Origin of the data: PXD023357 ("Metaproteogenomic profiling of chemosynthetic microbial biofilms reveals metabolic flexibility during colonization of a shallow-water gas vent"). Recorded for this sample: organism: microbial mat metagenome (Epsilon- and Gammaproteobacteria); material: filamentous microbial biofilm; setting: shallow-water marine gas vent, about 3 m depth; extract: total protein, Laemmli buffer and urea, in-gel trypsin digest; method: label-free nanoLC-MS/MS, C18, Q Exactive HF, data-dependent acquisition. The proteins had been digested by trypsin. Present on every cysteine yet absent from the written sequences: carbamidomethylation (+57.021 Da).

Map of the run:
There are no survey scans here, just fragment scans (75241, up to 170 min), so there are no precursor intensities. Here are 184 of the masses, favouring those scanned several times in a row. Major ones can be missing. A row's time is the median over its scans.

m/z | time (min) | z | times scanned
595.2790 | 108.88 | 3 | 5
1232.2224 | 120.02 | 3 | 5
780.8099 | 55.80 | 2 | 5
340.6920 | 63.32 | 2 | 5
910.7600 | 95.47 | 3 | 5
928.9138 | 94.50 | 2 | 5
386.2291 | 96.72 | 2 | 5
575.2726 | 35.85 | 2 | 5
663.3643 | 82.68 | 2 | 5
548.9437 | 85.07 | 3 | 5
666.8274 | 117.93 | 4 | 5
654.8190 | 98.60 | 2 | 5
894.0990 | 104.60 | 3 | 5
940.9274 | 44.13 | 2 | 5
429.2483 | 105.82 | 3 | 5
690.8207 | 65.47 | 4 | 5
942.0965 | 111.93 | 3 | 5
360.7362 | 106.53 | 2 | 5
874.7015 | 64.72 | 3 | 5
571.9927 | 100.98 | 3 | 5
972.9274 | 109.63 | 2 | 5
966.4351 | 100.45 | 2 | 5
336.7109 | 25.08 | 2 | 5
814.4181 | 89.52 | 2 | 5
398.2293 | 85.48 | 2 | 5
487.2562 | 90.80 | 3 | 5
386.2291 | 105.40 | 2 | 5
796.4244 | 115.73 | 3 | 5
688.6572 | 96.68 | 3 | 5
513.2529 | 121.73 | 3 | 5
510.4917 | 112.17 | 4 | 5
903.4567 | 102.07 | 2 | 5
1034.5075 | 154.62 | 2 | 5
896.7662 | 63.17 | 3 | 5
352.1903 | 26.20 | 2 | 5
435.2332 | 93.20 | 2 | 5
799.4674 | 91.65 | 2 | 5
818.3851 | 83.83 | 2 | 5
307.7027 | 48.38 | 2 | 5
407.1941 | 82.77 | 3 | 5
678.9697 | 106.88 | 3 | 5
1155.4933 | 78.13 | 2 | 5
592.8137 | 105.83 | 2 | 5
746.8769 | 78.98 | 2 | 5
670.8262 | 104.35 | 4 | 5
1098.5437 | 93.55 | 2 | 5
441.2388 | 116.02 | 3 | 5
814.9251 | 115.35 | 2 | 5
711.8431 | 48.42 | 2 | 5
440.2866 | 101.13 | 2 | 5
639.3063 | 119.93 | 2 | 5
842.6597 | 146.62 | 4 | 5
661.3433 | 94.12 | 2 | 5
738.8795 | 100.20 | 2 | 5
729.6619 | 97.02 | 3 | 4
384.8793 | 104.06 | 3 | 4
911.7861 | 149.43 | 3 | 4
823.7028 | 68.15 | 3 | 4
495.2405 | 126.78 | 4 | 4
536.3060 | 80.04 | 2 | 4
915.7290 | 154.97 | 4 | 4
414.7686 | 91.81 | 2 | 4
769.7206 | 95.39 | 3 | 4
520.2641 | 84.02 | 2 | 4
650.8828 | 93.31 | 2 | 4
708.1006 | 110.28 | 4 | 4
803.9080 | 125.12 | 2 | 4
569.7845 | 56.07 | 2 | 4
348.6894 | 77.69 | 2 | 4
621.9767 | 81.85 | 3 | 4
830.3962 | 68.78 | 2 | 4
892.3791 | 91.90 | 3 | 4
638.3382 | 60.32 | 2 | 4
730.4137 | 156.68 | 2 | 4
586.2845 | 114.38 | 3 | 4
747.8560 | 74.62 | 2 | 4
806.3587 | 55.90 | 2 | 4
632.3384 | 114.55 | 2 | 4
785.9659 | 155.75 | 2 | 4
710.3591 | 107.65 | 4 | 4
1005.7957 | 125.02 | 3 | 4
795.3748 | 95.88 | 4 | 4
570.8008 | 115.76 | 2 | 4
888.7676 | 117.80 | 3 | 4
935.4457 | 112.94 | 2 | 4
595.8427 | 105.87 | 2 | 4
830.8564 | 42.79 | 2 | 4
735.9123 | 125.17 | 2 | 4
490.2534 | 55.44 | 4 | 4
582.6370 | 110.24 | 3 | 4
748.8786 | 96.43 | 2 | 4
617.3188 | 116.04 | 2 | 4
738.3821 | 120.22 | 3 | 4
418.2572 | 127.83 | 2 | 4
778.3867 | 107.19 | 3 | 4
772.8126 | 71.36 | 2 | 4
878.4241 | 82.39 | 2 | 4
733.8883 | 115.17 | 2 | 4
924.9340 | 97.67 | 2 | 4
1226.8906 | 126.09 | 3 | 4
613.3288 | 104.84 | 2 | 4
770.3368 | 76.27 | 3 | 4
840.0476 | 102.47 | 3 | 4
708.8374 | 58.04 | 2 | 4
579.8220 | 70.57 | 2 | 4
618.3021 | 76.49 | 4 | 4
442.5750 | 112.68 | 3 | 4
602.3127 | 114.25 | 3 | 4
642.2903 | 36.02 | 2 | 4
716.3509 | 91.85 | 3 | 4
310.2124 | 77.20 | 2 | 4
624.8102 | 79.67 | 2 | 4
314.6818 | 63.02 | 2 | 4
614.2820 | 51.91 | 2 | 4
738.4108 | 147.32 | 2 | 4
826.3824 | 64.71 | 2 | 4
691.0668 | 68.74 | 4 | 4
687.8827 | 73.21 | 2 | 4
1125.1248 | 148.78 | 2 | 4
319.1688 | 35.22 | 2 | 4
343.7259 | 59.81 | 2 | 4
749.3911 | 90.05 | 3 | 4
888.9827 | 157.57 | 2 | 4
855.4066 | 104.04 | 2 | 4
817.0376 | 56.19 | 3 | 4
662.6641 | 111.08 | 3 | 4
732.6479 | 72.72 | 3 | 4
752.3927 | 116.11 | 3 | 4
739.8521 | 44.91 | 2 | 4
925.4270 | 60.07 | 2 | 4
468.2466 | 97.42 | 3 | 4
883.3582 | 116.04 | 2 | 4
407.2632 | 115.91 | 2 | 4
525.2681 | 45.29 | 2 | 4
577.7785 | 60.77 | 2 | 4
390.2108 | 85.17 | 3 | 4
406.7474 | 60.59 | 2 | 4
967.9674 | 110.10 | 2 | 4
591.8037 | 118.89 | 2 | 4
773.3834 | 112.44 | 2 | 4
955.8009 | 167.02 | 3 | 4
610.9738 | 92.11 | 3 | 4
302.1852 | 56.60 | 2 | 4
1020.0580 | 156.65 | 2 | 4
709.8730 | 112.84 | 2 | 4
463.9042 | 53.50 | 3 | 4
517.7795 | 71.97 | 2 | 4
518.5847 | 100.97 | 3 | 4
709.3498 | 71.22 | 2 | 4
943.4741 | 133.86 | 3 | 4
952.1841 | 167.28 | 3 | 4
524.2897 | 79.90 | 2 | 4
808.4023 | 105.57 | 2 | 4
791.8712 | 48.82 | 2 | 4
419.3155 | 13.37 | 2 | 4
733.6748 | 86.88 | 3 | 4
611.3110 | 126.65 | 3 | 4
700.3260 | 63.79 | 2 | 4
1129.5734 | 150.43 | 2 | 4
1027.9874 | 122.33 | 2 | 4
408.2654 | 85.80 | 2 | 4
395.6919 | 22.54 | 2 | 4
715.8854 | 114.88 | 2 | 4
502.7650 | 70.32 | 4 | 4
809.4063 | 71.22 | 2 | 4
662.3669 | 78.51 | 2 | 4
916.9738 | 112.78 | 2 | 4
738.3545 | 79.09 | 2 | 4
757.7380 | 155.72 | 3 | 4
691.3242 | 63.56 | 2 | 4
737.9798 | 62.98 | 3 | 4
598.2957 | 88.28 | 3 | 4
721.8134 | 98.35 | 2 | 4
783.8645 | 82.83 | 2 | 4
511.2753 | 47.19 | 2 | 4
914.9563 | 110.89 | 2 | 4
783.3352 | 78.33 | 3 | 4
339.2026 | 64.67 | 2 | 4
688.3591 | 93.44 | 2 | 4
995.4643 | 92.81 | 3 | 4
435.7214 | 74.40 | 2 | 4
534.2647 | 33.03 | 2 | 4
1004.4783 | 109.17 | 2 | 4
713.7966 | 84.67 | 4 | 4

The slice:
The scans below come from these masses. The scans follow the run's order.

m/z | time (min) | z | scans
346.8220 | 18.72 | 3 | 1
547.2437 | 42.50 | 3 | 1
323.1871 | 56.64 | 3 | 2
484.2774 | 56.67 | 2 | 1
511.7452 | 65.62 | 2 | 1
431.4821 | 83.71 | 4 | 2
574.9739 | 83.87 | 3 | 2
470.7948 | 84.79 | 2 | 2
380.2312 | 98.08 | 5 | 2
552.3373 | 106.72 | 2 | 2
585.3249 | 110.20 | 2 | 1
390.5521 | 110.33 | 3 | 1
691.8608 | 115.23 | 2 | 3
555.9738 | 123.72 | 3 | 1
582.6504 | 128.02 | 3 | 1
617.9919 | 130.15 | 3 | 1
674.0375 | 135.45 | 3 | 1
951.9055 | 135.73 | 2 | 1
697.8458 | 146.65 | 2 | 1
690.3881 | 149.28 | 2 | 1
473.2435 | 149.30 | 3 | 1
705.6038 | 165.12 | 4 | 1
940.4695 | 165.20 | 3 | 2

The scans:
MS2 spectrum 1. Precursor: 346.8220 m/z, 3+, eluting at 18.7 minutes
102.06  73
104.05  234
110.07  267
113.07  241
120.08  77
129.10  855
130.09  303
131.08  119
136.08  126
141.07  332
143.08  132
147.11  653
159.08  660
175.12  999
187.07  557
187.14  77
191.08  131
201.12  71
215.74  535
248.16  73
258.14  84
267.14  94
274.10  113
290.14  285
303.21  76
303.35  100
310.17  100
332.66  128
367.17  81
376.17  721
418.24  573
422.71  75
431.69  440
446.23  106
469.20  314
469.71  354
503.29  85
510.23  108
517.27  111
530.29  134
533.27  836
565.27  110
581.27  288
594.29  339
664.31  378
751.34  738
First choice: TGESMDKDR
Reliability: confident, 99%
Other candidates: none in contention
Marked peaks: {"102.06": "immonium E", "104.05": "immonium M", "131.08": "a2", "141.07": "b2-H2O", "159.08": "b2", "175.12": "y1", "187.07": "internal GE", "267.14": "y4²⁺", "274.10": "internal GES", "290.14": "y2", "332.66": "y5²⁺", "367.17": "y6-H2O²⁺", "376.17": "y6²⁺", "418.24": "y3", "431.69": "y7-H2O²⁺", "469.20": "y8²⁺", "469.71": "y8²⁺ isotope", "533.27": "y4", "664.31": "y5", "751.34": "y6"}

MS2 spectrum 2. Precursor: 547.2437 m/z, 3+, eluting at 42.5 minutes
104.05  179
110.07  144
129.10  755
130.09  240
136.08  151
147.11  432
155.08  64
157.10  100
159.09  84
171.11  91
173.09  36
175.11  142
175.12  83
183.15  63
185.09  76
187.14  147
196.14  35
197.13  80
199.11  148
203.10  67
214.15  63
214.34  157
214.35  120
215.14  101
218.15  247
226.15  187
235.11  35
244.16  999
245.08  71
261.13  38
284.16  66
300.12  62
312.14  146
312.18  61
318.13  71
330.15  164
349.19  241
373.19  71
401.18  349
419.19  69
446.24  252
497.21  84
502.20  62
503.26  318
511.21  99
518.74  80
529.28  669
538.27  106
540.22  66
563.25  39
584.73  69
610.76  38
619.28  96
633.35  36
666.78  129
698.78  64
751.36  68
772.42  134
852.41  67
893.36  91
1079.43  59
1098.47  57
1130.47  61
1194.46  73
First choice: TTDWHENHM[Oxidation]LDPK
Reliability: confident, 99%
Other candidates: none in contention
Marked peaks: {"104.05": "immonium M", "110.07": "immonium H", "129.10": "y1-H2O", "130.09": "y1-NH3", "147.11": "y1", "159.09": "immonium W", "175.11": "a2", "185.09": "b2-H2O", "203.10": "b2", "226.15": "y2-H2O", "244.16": "y2", "300.12": "b3-H2O", "318.13": "b3", "502.20": "b8-H2O²⁺", "511.21": "b8²⁺", "540.22": "internal TDWH", "584.73": "b9²⁺", "698.78": "b11²⁺"}

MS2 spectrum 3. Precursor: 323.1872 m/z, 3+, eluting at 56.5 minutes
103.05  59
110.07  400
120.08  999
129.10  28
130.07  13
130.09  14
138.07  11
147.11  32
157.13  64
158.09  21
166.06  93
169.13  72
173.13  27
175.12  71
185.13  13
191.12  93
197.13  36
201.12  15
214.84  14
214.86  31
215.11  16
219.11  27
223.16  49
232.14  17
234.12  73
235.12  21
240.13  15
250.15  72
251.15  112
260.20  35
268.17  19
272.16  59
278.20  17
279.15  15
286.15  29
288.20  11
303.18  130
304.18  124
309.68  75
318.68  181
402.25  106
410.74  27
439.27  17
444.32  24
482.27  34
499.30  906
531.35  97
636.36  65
First choice: FAIHPVAGR
Reliability: confident, 99%
Other candidates: none in contention
Marked peaks: {"110.07": "immonium H", "120.08": "immonium F", "157.13": "internal AI-CO", "158.09": "y1-NH3", "169.13": "internal PV-CO", "175.12": "y1", "185.13": "internal AI", "191.12": "a2", "197.13": "internal PV", "215.11": "y2-NH3", "219.11": "b2", "223.16": "internal IH-CO", "232.14": "y2", "235.12": "internal HP", "250.15": "y5²⁺", "251.15": "internal IH", "268.17": "internal PVA", "286.15": "y3-NH3", "303.18": "y3", "318.68": "y6²⁺", "402.25": "y4", "410.74": "y8²⁺", "482.27": "y5-NH3", "499.30": "y5", "636.36": "y6"}

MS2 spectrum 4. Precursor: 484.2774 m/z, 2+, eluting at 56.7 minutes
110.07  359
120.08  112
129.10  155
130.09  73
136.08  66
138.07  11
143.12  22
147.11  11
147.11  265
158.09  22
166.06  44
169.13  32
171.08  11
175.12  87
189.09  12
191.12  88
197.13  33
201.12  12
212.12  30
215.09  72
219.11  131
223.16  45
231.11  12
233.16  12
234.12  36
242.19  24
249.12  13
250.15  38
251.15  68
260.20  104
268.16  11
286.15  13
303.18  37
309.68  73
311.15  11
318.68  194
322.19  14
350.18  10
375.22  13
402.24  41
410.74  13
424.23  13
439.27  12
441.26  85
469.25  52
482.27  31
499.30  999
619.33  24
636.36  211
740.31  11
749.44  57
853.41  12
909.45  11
Same neutral mass as scan 3, at another charge and at about the same time. Shared peaks include scan 3's y1, y3, y4, y5, y5²⁺, y6, y6²⁺ and y8²⁺.
First choice: FAIHPVAGR
Reliability: confident, 99%
Other candidates: none in contention
Marked peaks: {"110.07": "immonium H", "120.08": "immonium F", "158.09": "y1-NH3", "169.13": "internal PV-CO", "175.12": "y1", "191.12": "a2", "197.13": "internal PV", "219.11": "b2", "223.16": "internal IH-CO", "250.15": "y5²⁺", "251.15": "internal IH", "268.16": "internal PVA", "286.15": "y3-NH3", "303.18": "y3", "318.68": "y6²⁺", "322.19": "internal AIH", "375.22": "y7²⁺", "402.24": "y4", "410.74": "y8²⁺", "441.26": "a4", "469.25": "b4", "482.27": "y5-NH3", "499.30": "y5", "619.33": "y6-NH3", "636.36": "y6", "749.44": "y7"}

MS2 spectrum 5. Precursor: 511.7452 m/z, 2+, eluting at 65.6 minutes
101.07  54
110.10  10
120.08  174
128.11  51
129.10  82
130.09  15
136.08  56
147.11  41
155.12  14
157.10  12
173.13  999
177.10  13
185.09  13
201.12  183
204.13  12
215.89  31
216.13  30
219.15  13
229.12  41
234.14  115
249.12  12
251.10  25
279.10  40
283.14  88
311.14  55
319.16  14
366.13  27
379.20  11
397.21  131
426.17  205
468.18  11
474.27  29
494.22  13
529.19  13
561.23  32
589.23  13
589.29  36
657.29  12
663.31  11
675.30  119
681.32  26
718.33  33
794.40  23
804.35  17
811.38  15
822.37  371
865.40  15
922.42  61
First choice: TVFYDYSK
Reliability: confident, 98%
Other candidates: none in contention
Marked peaks: {"120.08": "immonium F", "129.10": "y1-H2O", "130.09": "y1-NH3", "136.08": "immonium Y", "147.11": "y1", "173.13": "a2", "201.12": "b2", "216.13": "y2-H2O", "234.14": "y2", "251.10": "internal YS", "279.10": "internal YD", "283.14": "internal FY-CO", "311.14": "internal FY", "366.13": "internal DYS", "379.20": "y3-H2O", "397.21": "y3", "426.17": "internal FYD", "494.22": "y4-H2O", "529.19": "internal YDYS", "589.23": "internal FYDY", "657.29": "y5-H2O", "675.30": "y5", "804.35": "y6-H2O", "822.37": "y6"}

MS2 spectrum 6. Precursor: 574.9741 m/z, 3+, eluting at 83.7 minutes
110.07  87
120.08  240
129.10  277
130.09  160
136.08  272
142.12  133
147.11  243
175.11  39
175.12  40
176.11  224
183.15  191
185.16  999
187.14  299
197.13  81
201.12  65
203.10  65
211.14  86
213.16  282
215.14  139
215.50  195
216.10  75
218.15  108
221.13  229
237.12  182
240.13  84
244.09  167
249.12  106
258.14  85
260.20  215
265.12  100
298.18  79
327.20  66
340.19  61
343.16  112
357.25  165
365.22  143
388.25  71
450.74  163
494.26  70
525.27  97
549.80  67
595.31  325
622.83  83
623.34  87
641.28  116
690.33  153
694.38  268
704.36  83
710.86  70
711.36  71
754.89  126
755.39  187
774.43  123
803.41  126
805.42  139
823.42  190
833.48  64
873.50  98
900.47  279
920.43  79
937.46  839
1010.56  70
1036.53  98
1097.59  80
First choice: LTTYFSHVKEELQK
Reliability: confident, 99%
Other candidates: none in contention
Marked peaks: {"110.07": "immonium H", "120.08": "immonium F", "129.10": "y1-H2O", "130.09": "y1-NH3", "136.08": "immonium Y", "147.11": "y1", "187.14": "a2", "197.13": "b2-H2O", "215.14": "b2", "258.14": "y2-NH3", "298.18": "b3-H2O", "388.25": "y3", "622.83": "y10²⁺", "623.34": "y10²⁺ isotope", "704.36": "y11²⁺", "754.89": "y12²⁺", "755.39": "y12²⁺ isotope", "774.43": "y6", "805.42": "y13²⁺", "873.50": "y7", "1010.56": "y8", "1097.59": "y9"}

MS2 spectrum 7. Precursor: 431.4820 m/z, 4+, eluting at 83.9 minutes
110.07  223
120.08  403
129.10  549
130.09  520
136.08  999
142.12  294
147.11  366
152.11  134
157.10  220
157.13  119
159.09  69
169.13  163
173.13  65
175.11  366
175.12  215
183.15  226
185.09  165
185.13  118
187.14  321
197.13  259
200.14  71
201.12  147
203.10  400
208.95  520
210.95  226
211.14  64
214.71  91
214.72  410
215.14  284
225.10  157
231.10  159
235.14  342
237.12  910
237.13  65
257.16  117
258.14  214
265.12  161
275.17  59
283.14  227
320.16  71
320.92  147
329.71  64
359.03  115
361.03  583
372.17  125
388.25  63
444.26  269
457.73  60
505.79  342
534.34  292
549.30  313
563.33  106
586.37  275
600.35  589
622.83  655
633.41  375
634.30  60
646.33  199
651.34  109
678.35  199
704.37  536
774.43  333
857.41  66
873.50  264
Same neutral mass as scan 6, at another charge and at about the same time. Shared peaks include scan 6's b2, y1, y3, y6, y7, y10²⁺ and y11²⁺.
First choice: LTTYFSHVKEELQK
Reliability: confident, 99%
Other candidates: none in contention
Marked peaks: {"110.07": "immonium H", "120.08": "immonium F", "129.10": "y1-H2O", "130.09": "y1-NH3", "136.08": "immonium Y", "147.11": "y1", "187.14": "a2", "197.13": "b2-H2O", "215.14": "b2", "257.16": "y2-H2O", "258.14": "y2-NH3", "275.17": "y2", "372.17": "internal FSH", "388.25": "y3", "505.79": "y8²⁺", "549.30": "y9²⁺", "622.83": "y10²⁺", "646.33": "y5", "704.37": "y11²⁺", "774.43": "y6", "873.50": "y7"}

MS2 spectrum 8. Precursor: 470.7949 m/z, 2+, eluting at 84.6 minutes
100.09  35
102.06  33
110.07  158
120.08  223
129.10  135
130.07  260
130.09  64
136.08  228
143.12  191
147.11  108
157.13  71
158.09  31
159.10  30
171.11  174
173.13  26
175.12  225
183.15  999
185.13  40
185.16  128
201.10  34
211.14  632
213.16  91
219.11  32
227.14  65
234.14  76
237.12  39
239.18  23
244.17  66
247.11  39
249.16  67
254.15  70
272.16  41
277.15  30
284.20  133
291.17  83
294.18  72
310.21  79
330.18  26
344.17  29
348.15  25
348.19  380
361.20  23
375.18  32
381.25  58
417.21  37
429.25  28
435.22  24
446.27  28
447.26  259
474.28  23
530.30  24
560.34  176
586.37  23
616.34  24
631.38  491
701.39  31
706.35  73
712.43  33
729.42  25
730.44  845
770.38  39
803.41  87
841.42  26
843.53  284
First choice: PLVALVGGSK
Reliability: leaning, 70%
Other candidates: PLVAIVGGSK [doubtful, 25%]
Marked peaks under the best match: {"129.10": "y1-H2O", "130.09": "y1-NH3", "143.12": "internal VA-CO", "147.11": "y1", "157.13": "internal AL-CO", "171.11": "internal VA", "183.15": "a2", "185.13": "internal AL", "185.16": "internal LV-CO", "211.14": "b2", "213.16": "internal LV", "234.14": "y2", "272.16": "y6-NH3²⁺", "284.20": "internal LVA", "291.17": "y3", "310.21": "b3", "330.18": "y4-H2O", "348.19": "y4", "381.25": "b4", "429.25": "y5-H2O", "447.26": "y5", "560.34": "y6", "631.38": "y7", "712.43": "y8-H2O", "730.44": "y8", "843.53": "y9"}

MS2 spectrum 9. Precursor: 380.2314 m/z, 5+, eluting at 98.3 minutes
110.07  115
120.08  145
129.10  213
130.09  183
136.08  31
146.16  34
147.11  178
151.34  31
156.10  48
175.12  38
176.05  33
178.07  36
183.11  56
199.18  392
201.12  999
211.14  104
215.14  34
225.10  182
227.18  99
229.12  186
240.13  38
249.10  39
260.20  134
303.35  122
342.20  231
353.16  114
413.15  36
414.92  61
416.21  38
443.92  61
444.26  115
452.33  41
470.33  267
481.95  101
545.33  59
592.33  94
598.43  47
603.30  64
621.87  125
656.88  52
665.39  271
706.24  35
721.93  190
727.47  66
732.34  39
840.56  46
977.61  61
First choice: LIDIISHQHIEKPLLK
Reliability: confident, 99%
Other candidates: none in contention
Marked peaks: {"110.07": "immonium H", "129.10": "y1-H2O", "130.09": "y1-NH3", "147.11": "y1", "183.11": "internal IS-H2O", "199.18": "a2", "201.12": "internal IS", "211.14": "internal PL", "225.10": "internal SH", "227.18": "b2", "229.12": "internal ID", "260.20": "y2", "342.20": "b3", "353.16": "internal SHQ", "414.92": "y10³⁺", "443.92": "y11³⁺", "452.33": "y4-H2O", "470.33": "y4", "598.43": "y5", "621.87": "y10²⁺", "656.88": "y11-NH3²⁺", "665.39": "y11²⁺", "721.93": "y12²⁺", "727.47": "y6", "840.56": "y7", "977.61": "y8"}

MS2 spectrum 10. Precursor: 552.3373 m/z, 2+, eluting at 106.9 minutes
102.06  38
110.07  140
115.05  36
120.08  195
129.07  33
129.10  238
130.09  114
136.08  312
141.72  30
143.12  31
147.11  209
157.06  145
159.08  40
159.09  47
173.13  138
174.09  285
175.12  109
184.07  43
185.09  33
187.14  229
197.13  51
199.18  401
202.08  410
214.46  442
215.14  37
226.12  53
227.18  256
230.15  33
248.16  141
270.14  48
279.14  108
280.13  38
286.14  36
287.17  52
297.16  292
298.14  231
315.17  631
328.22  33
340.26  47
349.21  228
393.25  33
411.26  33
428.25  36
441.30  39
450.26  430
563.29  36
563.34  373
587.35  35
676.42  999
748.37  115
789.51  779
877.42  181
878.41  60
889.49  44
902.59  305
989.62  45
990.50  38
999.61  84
First choice: NSLILLTTTK
Reliability: confident, 99%
Other candidates: none in contention
Marked peaks: {"129.10": "y1-H2O", "130.09": "y1-NH3", "147.11": "y1", "174.09": "a2", "184.07": "b2-H2O", "187.14": "internal LT-CO", "197.13": "internal LT-H2O", "199.18": "internal LI-CO", "202.08": "b2", "215.14": "internal LT", "227.18": "internal LI", "230.15": "y2-H2O", "248.16": "y2", "287.17": "a3", "297.16": "b3-H2O", "298.14": "b3-NH3", "315.17": "b3", "328.22": "internal LLT", "340.26": "internal LIL", "349.21": "y3", "428.25": "b4", "441.30": "internal ILLT", "450.26": "y4", "563.34": "y5", "676.42": "y6", "789.51": "y7", "902.59": "y8", "989.62": "y9"}

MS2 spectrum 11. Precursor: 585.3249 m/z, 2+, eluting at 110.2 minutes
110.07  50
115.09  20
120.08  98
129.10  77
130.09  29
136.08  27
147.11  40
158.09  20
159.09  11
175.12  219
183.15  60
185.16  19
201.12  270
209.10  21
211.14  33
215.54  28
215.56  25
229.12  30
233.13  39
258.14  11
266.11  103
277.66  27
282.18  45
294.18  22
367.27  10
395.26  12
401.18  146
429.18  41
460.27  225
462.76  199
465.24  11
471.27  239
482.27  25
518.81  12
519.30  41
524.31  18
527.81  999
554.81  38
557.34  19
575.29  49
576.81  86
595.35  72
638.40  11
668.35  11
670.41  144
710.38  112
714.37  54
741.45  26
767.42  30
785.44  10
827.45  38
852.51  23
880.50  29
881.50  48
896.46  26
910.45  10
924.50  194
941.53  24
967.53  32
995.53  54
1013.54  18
First choice: DIPIRDWVR
Reliability: confident, 98%
Other candidates: none in contention
Marked peaks: {"158.09": "y1-NH3", "159.09": "immonium W", "175.12": "y1", "183.15": "internal IP-CO", "201.12": "a2", "211.14": "internal IP", "229.12": "b2", "401.18": "internal DWV", "460.27": "y3", "462.76": "y7-NH3²⁺", "471.27": "y7²⁺", "482.27": "internal PIRD", "518.81": "y8-H2O²⁺", "519.30": "y8-NH3²⁺", "527.81": "y8²⁺", "575.29": "y4", "576.81": "parent-NH3²⁺", "595.35": "b5", "668.35": "internal PIRDW", "710.38": "b6", "714.37": "y5-NH3", "767.42": "internal PIRDWV", "827.45": "y6-NH3", "896.46": "b7", "924.50": "y7-NH3", "941.53": "y7", "967.53": "a8", "995.53": "b8"}

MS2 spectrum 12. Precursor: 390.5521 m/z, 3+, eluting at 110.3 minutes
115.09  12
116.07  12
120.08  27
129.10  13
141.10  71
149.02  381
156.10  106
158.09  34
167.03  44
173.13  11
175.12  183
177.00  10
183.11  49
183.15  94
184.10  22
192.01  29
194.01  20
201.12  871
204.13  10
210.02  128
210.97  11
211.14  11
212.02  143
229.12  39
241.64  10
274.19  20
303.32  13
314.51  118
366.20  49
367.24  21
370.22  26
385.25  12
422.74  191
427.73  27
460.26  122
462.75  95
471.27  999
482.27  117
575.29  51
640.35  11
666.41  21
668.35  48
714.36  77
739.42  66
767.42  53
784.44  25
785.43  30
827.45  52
The same neutral mass as scan 11, at another charge and at about the same time. Recurring here: scan 11's b2, y1, y3, y4 and y7²⁺.
First choice: DIPIRDWVR
Reliability: confident, 99%
Other candidates: none in contention
Marked peaks: {"158.09": "y1-NH3", "175.12": "y1", "183.15": "internal IP-CO", "201.12": "a2", "211.14": "internal IP", "229.12": "b2", "274.19": "y2", "314.51": "y7³⁺", "366.20": "y5²⁺", "367.24": "internal PIR", "422.74": "y6²⁺", "460.26": "y3", "462.75": "y7-NH3²⁺", "471.27": "y7²⁺", "482.27": "internal PIRD", "575.29": "y4", "668.35": "internal PIRDW", "714.36": "y5-NH3", "767.42": "internal PIRDWV", "827.45": "y6-NH3"}

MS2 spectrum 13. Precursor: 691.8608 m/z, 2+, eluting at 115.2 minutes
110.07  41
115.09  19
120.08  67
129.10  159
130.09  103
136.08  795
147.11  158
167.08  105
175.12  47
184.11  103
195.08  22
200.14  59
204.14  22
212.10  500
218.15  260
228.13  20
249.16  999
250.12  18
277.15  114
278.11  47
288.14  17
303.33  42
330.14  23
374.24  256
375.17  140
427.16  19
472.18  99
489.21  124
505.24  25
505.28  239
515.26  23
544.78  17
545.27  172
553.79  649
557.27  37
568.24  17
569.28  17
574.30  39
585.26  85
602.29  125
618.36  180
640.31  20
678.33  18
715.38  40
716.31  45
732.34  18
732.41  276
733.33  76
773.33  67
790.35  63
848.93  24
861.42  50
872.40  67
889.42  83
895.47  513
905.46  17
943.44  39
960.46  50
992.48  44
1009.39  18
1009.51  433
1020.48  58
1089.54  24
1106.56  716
First choice: YIPNYNLMGVAK
Reliability: confident, 99%
Other candidates: none in contention
Marked peaks: {"129.10": "y1-H2O", "130.09": "y1-NH3", "136.08": "immonium Y", "147.11": "y1", "184.11": "internal PN-CO", "200.14": "y2-H2O", "212.10": "internal PN", "218.15": "y2", "228.13": "internal NL", "249.16": "a2", "250.12": "internal NY-CO", "277.15": "b2", "278.11": "internal NY", "288.14": "internal MGV", "374.24": "y4", "375.17": "internal PNY", "489.21": "internal PNYN", "505.24": "internal NYNL", "505.28": "y5", "545.27": "y10-NH3²⁺", "553.79": "y10²⁺", "602.29": "internal PNYNL", "618.36": "y6", "715.38": "y7-NH3", "732.41": "y7", "733.33": "internal PNYNLM", "895.47": "y8", "992.48": "y9-NH3", "1009.51": "y9", "1089.54": "y10-NH3", "1106.56": "y10"}

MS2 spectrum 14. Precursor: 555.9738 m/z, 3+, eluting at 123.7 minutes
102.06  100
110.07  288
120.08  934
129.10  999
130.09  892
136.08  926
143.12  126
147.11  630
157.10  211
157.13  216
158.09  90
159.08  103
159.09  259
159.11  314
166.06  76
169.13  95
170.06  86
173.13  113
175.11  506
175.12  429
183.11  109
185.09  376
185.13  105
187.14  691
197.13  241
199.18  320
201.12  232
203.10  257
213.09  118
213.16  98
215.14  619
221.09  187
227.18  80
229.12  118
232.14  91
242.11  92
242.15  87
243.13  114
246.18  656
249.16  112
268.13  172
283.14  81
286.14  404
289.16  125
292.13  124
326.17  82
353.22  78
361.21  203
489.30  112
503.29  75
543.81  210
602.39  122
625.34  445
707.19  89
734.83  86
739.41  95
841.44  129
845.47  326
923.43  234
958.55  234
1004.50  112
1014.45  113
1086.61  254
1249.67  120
First choice: TTTLYGALNEIKDVK
Reliability: confident, 99%
Other candidates: none in contention
Marked peaks: {"102.06": "immonium E", "129.10": "y1-H2O", "130.09": "y1-NH3", "136.08": "immonium Y", "147.11": "y1", "157.13": "internal AL-CO", "175.11": "a2", "185.09": "b2-H2O", "185.13": "internal AL", "187.14": "internal TL-CO", "197.13": "internal TL-H2O", "203.10": "b2", "215.14": "internal TL", "221.09": "internal YG", "242.15": "internal GAL", "243.13": "internal EI", "246.18": "y2", "286.14": "b3-H2O", "292.13": "internal YGA", "361.21": "y3", "489.30": "y4", "543.81": "y10²⁺", "602.39": "y5", "625.34": "y11²⁺", "845.47": "y7", "958.55": "y8", "1086.61": "y10", "1249.67": "y11"}

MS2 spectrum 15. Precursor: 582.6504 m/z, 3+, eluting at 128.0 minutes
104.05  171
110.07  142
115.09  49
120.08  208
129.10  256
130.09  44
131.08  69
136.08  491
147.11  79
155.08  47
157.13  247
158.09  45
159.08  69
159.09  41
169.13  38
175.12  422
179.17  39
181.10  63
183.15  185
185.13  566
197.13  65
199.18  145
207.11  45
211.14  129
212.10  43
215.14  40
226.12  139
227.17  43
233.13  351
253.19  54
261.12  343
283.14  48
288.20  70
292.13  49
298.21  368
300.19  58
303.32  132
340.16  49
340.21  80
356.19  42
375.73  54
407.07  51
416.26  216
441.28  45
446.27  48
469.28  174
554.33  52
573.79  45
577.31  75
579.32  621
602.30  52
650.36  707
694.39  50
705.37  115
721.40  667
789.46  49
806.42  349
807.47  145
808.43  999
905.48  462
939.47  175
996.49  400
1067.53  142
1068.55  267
First choice: unassigned

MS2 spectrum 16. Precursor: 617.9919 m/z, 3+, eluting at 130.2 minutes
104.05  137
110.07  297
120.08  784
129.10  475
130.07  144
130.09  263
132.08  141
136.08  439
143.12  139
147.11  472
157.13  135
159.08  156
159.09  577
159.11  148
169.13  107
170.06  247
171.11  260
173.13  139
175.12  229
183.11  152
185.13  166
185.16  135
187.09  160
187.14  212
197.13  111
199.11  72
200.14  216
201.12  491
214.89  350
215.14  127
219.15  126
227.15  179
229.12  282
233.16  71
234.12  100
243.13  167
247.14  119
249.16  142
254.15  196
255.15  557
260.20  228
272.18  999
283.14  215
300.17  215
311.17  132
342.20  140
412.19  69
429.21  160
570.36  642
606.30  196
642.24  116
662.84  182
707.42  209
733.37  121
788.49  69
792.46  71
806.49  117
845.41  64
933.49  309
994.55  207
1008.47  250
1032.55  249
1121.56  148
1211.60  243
First choice: WIEVLGCGMVHPNVLK
Reliability: confident, 99%
Other candidates: none in contention
Marked peaks: {"104.05": "immonium M", "110.07": "immonium H", "129.10": "y1-H2O", "130.09": "y1-NH3", "147.11": "y1", "159.09": "immonium W", "260.20": "y2", "272.18": "a2", "300.17": "b2", "311.17": "internal PNV", "342.20": "internal IEV", "429.21": "b3", "570.36": "y5", "606.30": "y11²⁺", "662.84": "y12²⁺", "707.42": "y6", "806.49": "y7", "994.55": "y9", "1211.60": "y11"}

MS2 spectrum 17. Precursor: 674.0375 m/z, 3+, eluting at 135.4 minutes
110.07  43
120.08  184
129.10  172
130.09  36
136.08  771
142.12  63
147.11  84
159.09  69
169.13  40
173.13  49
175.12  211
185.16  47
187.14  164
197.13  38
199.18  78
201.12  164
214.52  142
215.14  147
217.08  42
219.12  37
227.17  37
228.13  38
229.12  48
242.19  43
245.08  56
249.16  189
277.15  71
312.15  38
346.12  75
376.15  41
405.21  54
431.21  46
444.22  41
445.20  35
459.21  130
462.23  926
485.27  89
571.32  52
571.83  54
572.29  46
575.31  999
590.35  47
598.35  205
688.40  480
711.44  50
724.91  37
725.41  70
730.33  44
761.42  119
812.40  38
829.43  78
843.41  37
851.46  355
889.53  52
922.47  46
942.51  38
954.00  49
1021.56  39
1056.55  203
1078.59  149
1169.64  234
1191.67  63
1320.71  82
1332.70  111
First choice: ITDEIKELGGLYILGTER
Reliability: tentative, 55%
Other candidates: LTDEIKELGGLYIIGTER [tentative, 45%]
Marked peaks under the best match: {"136.08": "immonium Y", "175.12": "y1", "187.14": "a2", "197.13": "b2-H2O", "199.18": "internal IL-CO", "215.14": "b2", "217.08": "internal TD", "227.17": "internal IL", "228.13": "internal LGG", "242.19": "internal IK", "245.08": "internal DE", "249.16": "internal LY-CO", "277.15": "internal LY", "312.15": "b3-H2O", "346.12": "internal TDE", "405.21": "y3", "431.21": "a4", "444.22": "y4-H2O", "445.20": "y4-NH3", "459.21": "b4", "462.23": "y4", "572.29": "b5", "575.31": "y5", "688.40": "y6", "724.91": "y13²⁺", "812.40": "b7-NH3", "829.43": "b7", "851.46": "y7", "942.51": "b8", "954.00": "y17²⁺", "1021.56": "y9", "1056.55": "b10", "1078.59": "y10", "1169.64": "b11", "1191.67": "y11", "1320.71": "y12", "1332.70": "b12"}

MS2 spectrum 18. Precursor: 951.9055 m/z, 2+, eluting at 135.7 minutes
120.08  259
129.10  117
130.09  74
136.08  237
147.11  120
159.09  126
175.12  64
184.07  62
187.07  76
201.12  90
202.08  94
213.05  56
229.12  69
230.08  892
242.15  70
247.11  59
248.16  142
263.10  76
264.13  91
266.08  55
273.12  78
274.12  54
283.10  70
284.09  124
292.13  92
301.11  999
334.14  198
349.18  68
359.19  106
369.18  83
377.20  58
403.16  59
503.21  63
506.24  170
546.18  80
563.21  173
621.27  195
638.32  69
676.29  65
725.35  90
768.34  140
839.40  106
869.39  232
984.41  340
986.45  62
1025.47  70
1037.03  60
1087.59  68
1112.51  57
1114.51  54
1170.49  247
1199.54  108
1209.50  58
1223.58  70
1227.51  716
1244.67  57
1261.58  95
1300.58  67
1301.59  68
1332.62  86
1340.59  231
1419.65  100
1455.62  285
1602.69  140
First choice: unidentified

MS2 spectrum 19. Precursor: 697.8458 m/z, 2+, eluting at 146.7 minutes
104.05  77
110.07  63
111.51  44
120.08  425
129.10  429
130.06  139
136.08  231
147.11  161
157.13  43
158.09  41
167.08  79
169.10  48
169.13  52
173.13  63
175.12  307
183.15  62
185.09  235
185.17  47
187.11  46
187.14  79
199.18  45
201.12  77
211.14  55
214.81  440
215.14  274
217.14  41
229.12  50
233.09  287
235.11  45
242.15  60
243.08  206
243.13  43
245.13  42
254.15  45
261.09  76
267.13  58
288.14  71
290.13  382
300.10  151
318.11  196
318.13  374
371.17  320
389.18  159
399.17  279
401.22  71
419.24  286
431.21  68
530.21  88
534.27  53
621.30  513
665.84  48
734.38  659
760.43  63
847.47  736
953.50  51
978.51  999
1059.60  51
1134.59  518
First choice: no peptide assigned

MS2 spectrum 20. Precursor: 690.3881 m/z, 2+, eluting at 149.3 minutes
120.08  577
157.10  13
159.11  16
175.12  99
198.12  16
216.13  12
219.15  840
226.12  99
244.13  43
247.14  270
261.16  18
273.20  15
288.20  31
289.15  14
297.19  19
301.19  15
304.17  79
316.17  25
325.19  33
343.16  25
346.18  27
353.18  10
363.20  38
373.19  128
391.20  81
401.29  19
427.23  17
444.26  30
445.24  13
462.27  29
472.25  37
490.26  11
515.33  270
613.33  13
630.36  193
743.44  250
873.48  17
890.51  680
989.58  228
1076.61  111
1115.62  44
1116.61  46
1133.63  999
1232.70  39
First choice: FVGSVFIDNLLR
Reliability: confident, 99%
Other candidates: none in contention
Marked peaks: {"120.08": "immonium F", "157.10": "internal VG", "175.12": "y1", "219.15": "a2", "226.12": "internal VGS-H2O", "244.13": "internal VGS", "247.14": "b2", "261.16": "internal FI", "288.20": "y2", "304.17": "b3", "343.16": "internal IDN", "363.20": "a4", "373.19": "b4-H2O", "391.20": "b4", "401.29": "y3", "462.27": "a5", "472.25": "b5-H2O", "490.26": "b5", "515.33": "y4", "613.33": "y5-NH3", "630.36": "y5", "743.44": "y6", "873.48": "y7-NH3", "890.51": "y7", "989.58": "y8", "1076.61": "y9", "1115.62": "y10-H2O", "1116.61": "y10-NH3", "1133.63": "y10", "1232.70": "y11"}

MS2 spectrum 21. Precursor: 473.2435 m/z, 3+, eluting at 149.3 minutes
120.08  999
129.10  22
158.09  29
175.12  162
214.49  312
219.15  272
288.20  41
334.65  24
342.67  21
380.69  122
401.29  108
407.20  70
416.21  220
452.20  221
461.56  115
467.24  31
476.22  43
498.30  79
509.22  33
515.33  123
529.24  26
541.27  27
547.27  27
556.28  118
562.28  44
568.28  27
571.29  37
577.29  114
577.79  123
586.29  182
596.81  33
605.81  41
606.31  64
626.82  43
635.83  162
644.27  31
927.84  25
Against scan 20, this peptide measures about 37.95 Da heavier. The peaks in common include scan 20's y1, y2, y3 and y4.
First choice: FVGSVFIDNLLR and a calcium ion in place of two protons (+37.947 Da), position not fixed by the fragments
Reliability: fairly confident, 90%
Other candidates: none in contention
Marked peaks: {"120.08": "immonium F", "158.09": "y1-NH3", "175.12": "y1", "219.15": "a2", "288.20": "y2", "334.65": "y5²⁺", "401.29": "y3", "467.24": "parent-H2O³⁺", "498.30": "y4-NH3", "515.33": "y4", "577.29": "y10-H2O²⁺", "577.79": "y10-H2O²⁺ isotope", "586.29": "y10²⁺", "626.82": "y11-H2O²⁺", "635.83": "y11²⁺"}

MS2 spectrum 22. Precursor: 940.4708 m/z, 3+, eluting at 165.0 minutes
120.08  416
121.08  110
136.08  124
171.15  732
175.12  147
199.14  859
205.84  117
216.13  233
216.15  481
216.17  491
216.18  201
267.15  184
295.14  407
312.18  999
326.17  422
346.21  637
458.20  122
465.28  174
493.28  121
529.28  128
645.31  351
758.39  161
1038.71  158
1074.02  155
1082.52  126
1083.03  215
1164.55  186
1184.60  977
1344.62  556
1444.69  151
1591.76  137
First choice: VVFFYPLDFTFVCPSEILAFDHR
Reliability: fairly confident, 90%
Other candidates: none in contention
Marked peaks: {"120.08": "immonium F", "136.08": "immonium Y", "171.15": "a2", "175.12": "y1", "199.14": "b2", "267.15": "internal FF-CO", "295.14": "internal FF", "312.18": "y2", "326.17": "internal PLD", "346.21": "b3", "458.20": "internal FFY", "465.28": "a4", "493.28": "b4", "645.31": "y5", "758.39": "y6", "1074.02": "y18-NH3²⁺", "1082.52": "y18²⁺", "1083.03": "y18²⁺ isotope", "1184.60": "y10", "1344.62": "y11"}

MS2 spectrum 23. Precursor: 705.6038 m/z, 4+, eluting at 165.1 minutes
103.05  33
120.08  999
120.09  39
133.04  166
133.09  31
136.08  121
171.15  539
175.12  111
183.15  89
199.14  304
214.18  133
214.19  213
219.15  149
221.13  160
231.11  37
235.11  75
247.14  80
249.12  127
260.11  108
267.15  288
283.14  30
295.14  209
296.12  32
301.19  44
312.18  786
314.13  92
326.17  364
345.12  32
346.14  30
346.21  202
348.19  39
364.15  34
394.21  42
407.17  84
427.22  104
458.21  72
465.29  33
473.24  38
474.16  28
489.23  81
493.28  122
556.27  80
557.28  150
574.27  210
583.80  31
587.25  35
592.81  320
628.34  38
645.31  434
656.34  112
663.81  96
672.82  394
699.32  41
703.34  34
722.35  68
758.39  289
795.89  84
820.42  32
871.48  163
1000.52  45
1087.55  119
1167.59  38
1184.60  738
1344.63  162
Same neutral mass as scan 22, in a different charge state and at about the same time. The peaks in common include that scan's b3, b4, y1, y2, y5, y6, y10 and y11.
First choice: VVFFYPLDFTFVCPSEILAFDHR
Reliability: confident, 99%
Other candidates: none in contention
Marked peaks: {"120.08": "immonium F", "133.04": "immonium C(cam)", "136.08": "immonium Y", "171.15": "a2", "175.12": "y1", "199.14": "b2", "219.15": "internal VF-CO", "221.13": "internal FT-CO", "231.11": "internal FT-H2O", "247.14": "internal VF", "249.12": "internal FT", "260.11": "internal VC", "267.15": "internal FF-CO", "295.14": "internal FF", "296.12": "internal PSE-H2O", "312.18": "y2", "314.13": "internal PSE", "326.17": "internal PLD", "345.12": "internal CPS", "346.14": "internal DFT-H2O", "346.21": "b3", "348.19": "internal TFV", "364.15": "internal DFT", "394.21": "internal VFF", "407.17": "internal FVC", "427.22": "internal PSEI", "458.21": "internal FFY", "465.29": "a4", "473.24": "internal PLDF", "474.16": "internal CPSE", "489.23": "internal YPLD", "493.28": "b4", "557.28": "internal VFFY", "574.27": "y4", "583.80": "y10-H2O²⁺", "592.81": "y10²⁺", "628.34": "a5", "645.31": "y5", "656.34": "b5", "663.81": "y11-H2O²⁺", "672.82": "y11²⁺", "722.35": "y12²⁺", "758.39": "y6", "795.89": "y13²⁺", "871.48": "y7", "1000.52": "y8", "1087.55": "y9", "1184.60": "y10", "1344.63": "y11"}

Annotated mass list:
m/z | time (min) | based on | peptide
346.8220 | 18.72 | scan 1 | TGESMDKDR
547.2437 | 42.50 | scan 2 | TTDWHENHM[Oxidation]LDPK
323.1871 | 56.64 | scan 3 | FAIHPVAGR
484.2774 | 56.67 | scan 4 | FAIHPVAGR
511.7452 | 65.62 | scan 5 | TVFYDYSK
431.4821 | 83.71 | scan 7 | LTTYFSHVKEELQK
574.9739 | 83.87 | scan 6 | LTTYFSHVKEELQK
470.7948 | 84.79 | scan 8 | PLVALVGGSK (I or L uncertain)
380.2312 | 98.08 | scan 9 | LIDIISHQHIEKPLLK
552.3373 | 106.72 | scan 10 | NSLILLTTTK
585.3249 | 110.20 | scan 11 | DIPIRDWVR
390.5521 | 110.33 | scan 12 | DIPIRDWVR
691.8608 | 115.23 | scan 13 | YIPNYNLMGVAK
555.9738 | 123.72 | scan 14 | TTTLYGALNEIKDVK
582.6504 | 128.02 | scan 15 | not assigned
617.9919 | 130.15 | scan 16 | WIEVLGCGMVHPNVLK
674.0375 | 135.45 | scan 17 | ITDEIKELGGLYILGTER (I or L uncertain)
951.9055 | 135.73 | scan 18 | not assigned
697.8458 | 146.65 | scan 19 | not assigned
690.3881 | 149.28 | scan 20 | FVGSVFIDNLLR
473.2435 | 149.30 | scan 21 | FVGSVFIDNLLR + a calcium ion in place of two protons (+37.947 Da) (site open)
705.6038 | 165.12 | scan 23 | VVFFYPLDFTFVCPSEILAFDHR
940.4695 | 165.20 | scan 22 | VVFFYPLDFTFVCPSEILAFDHR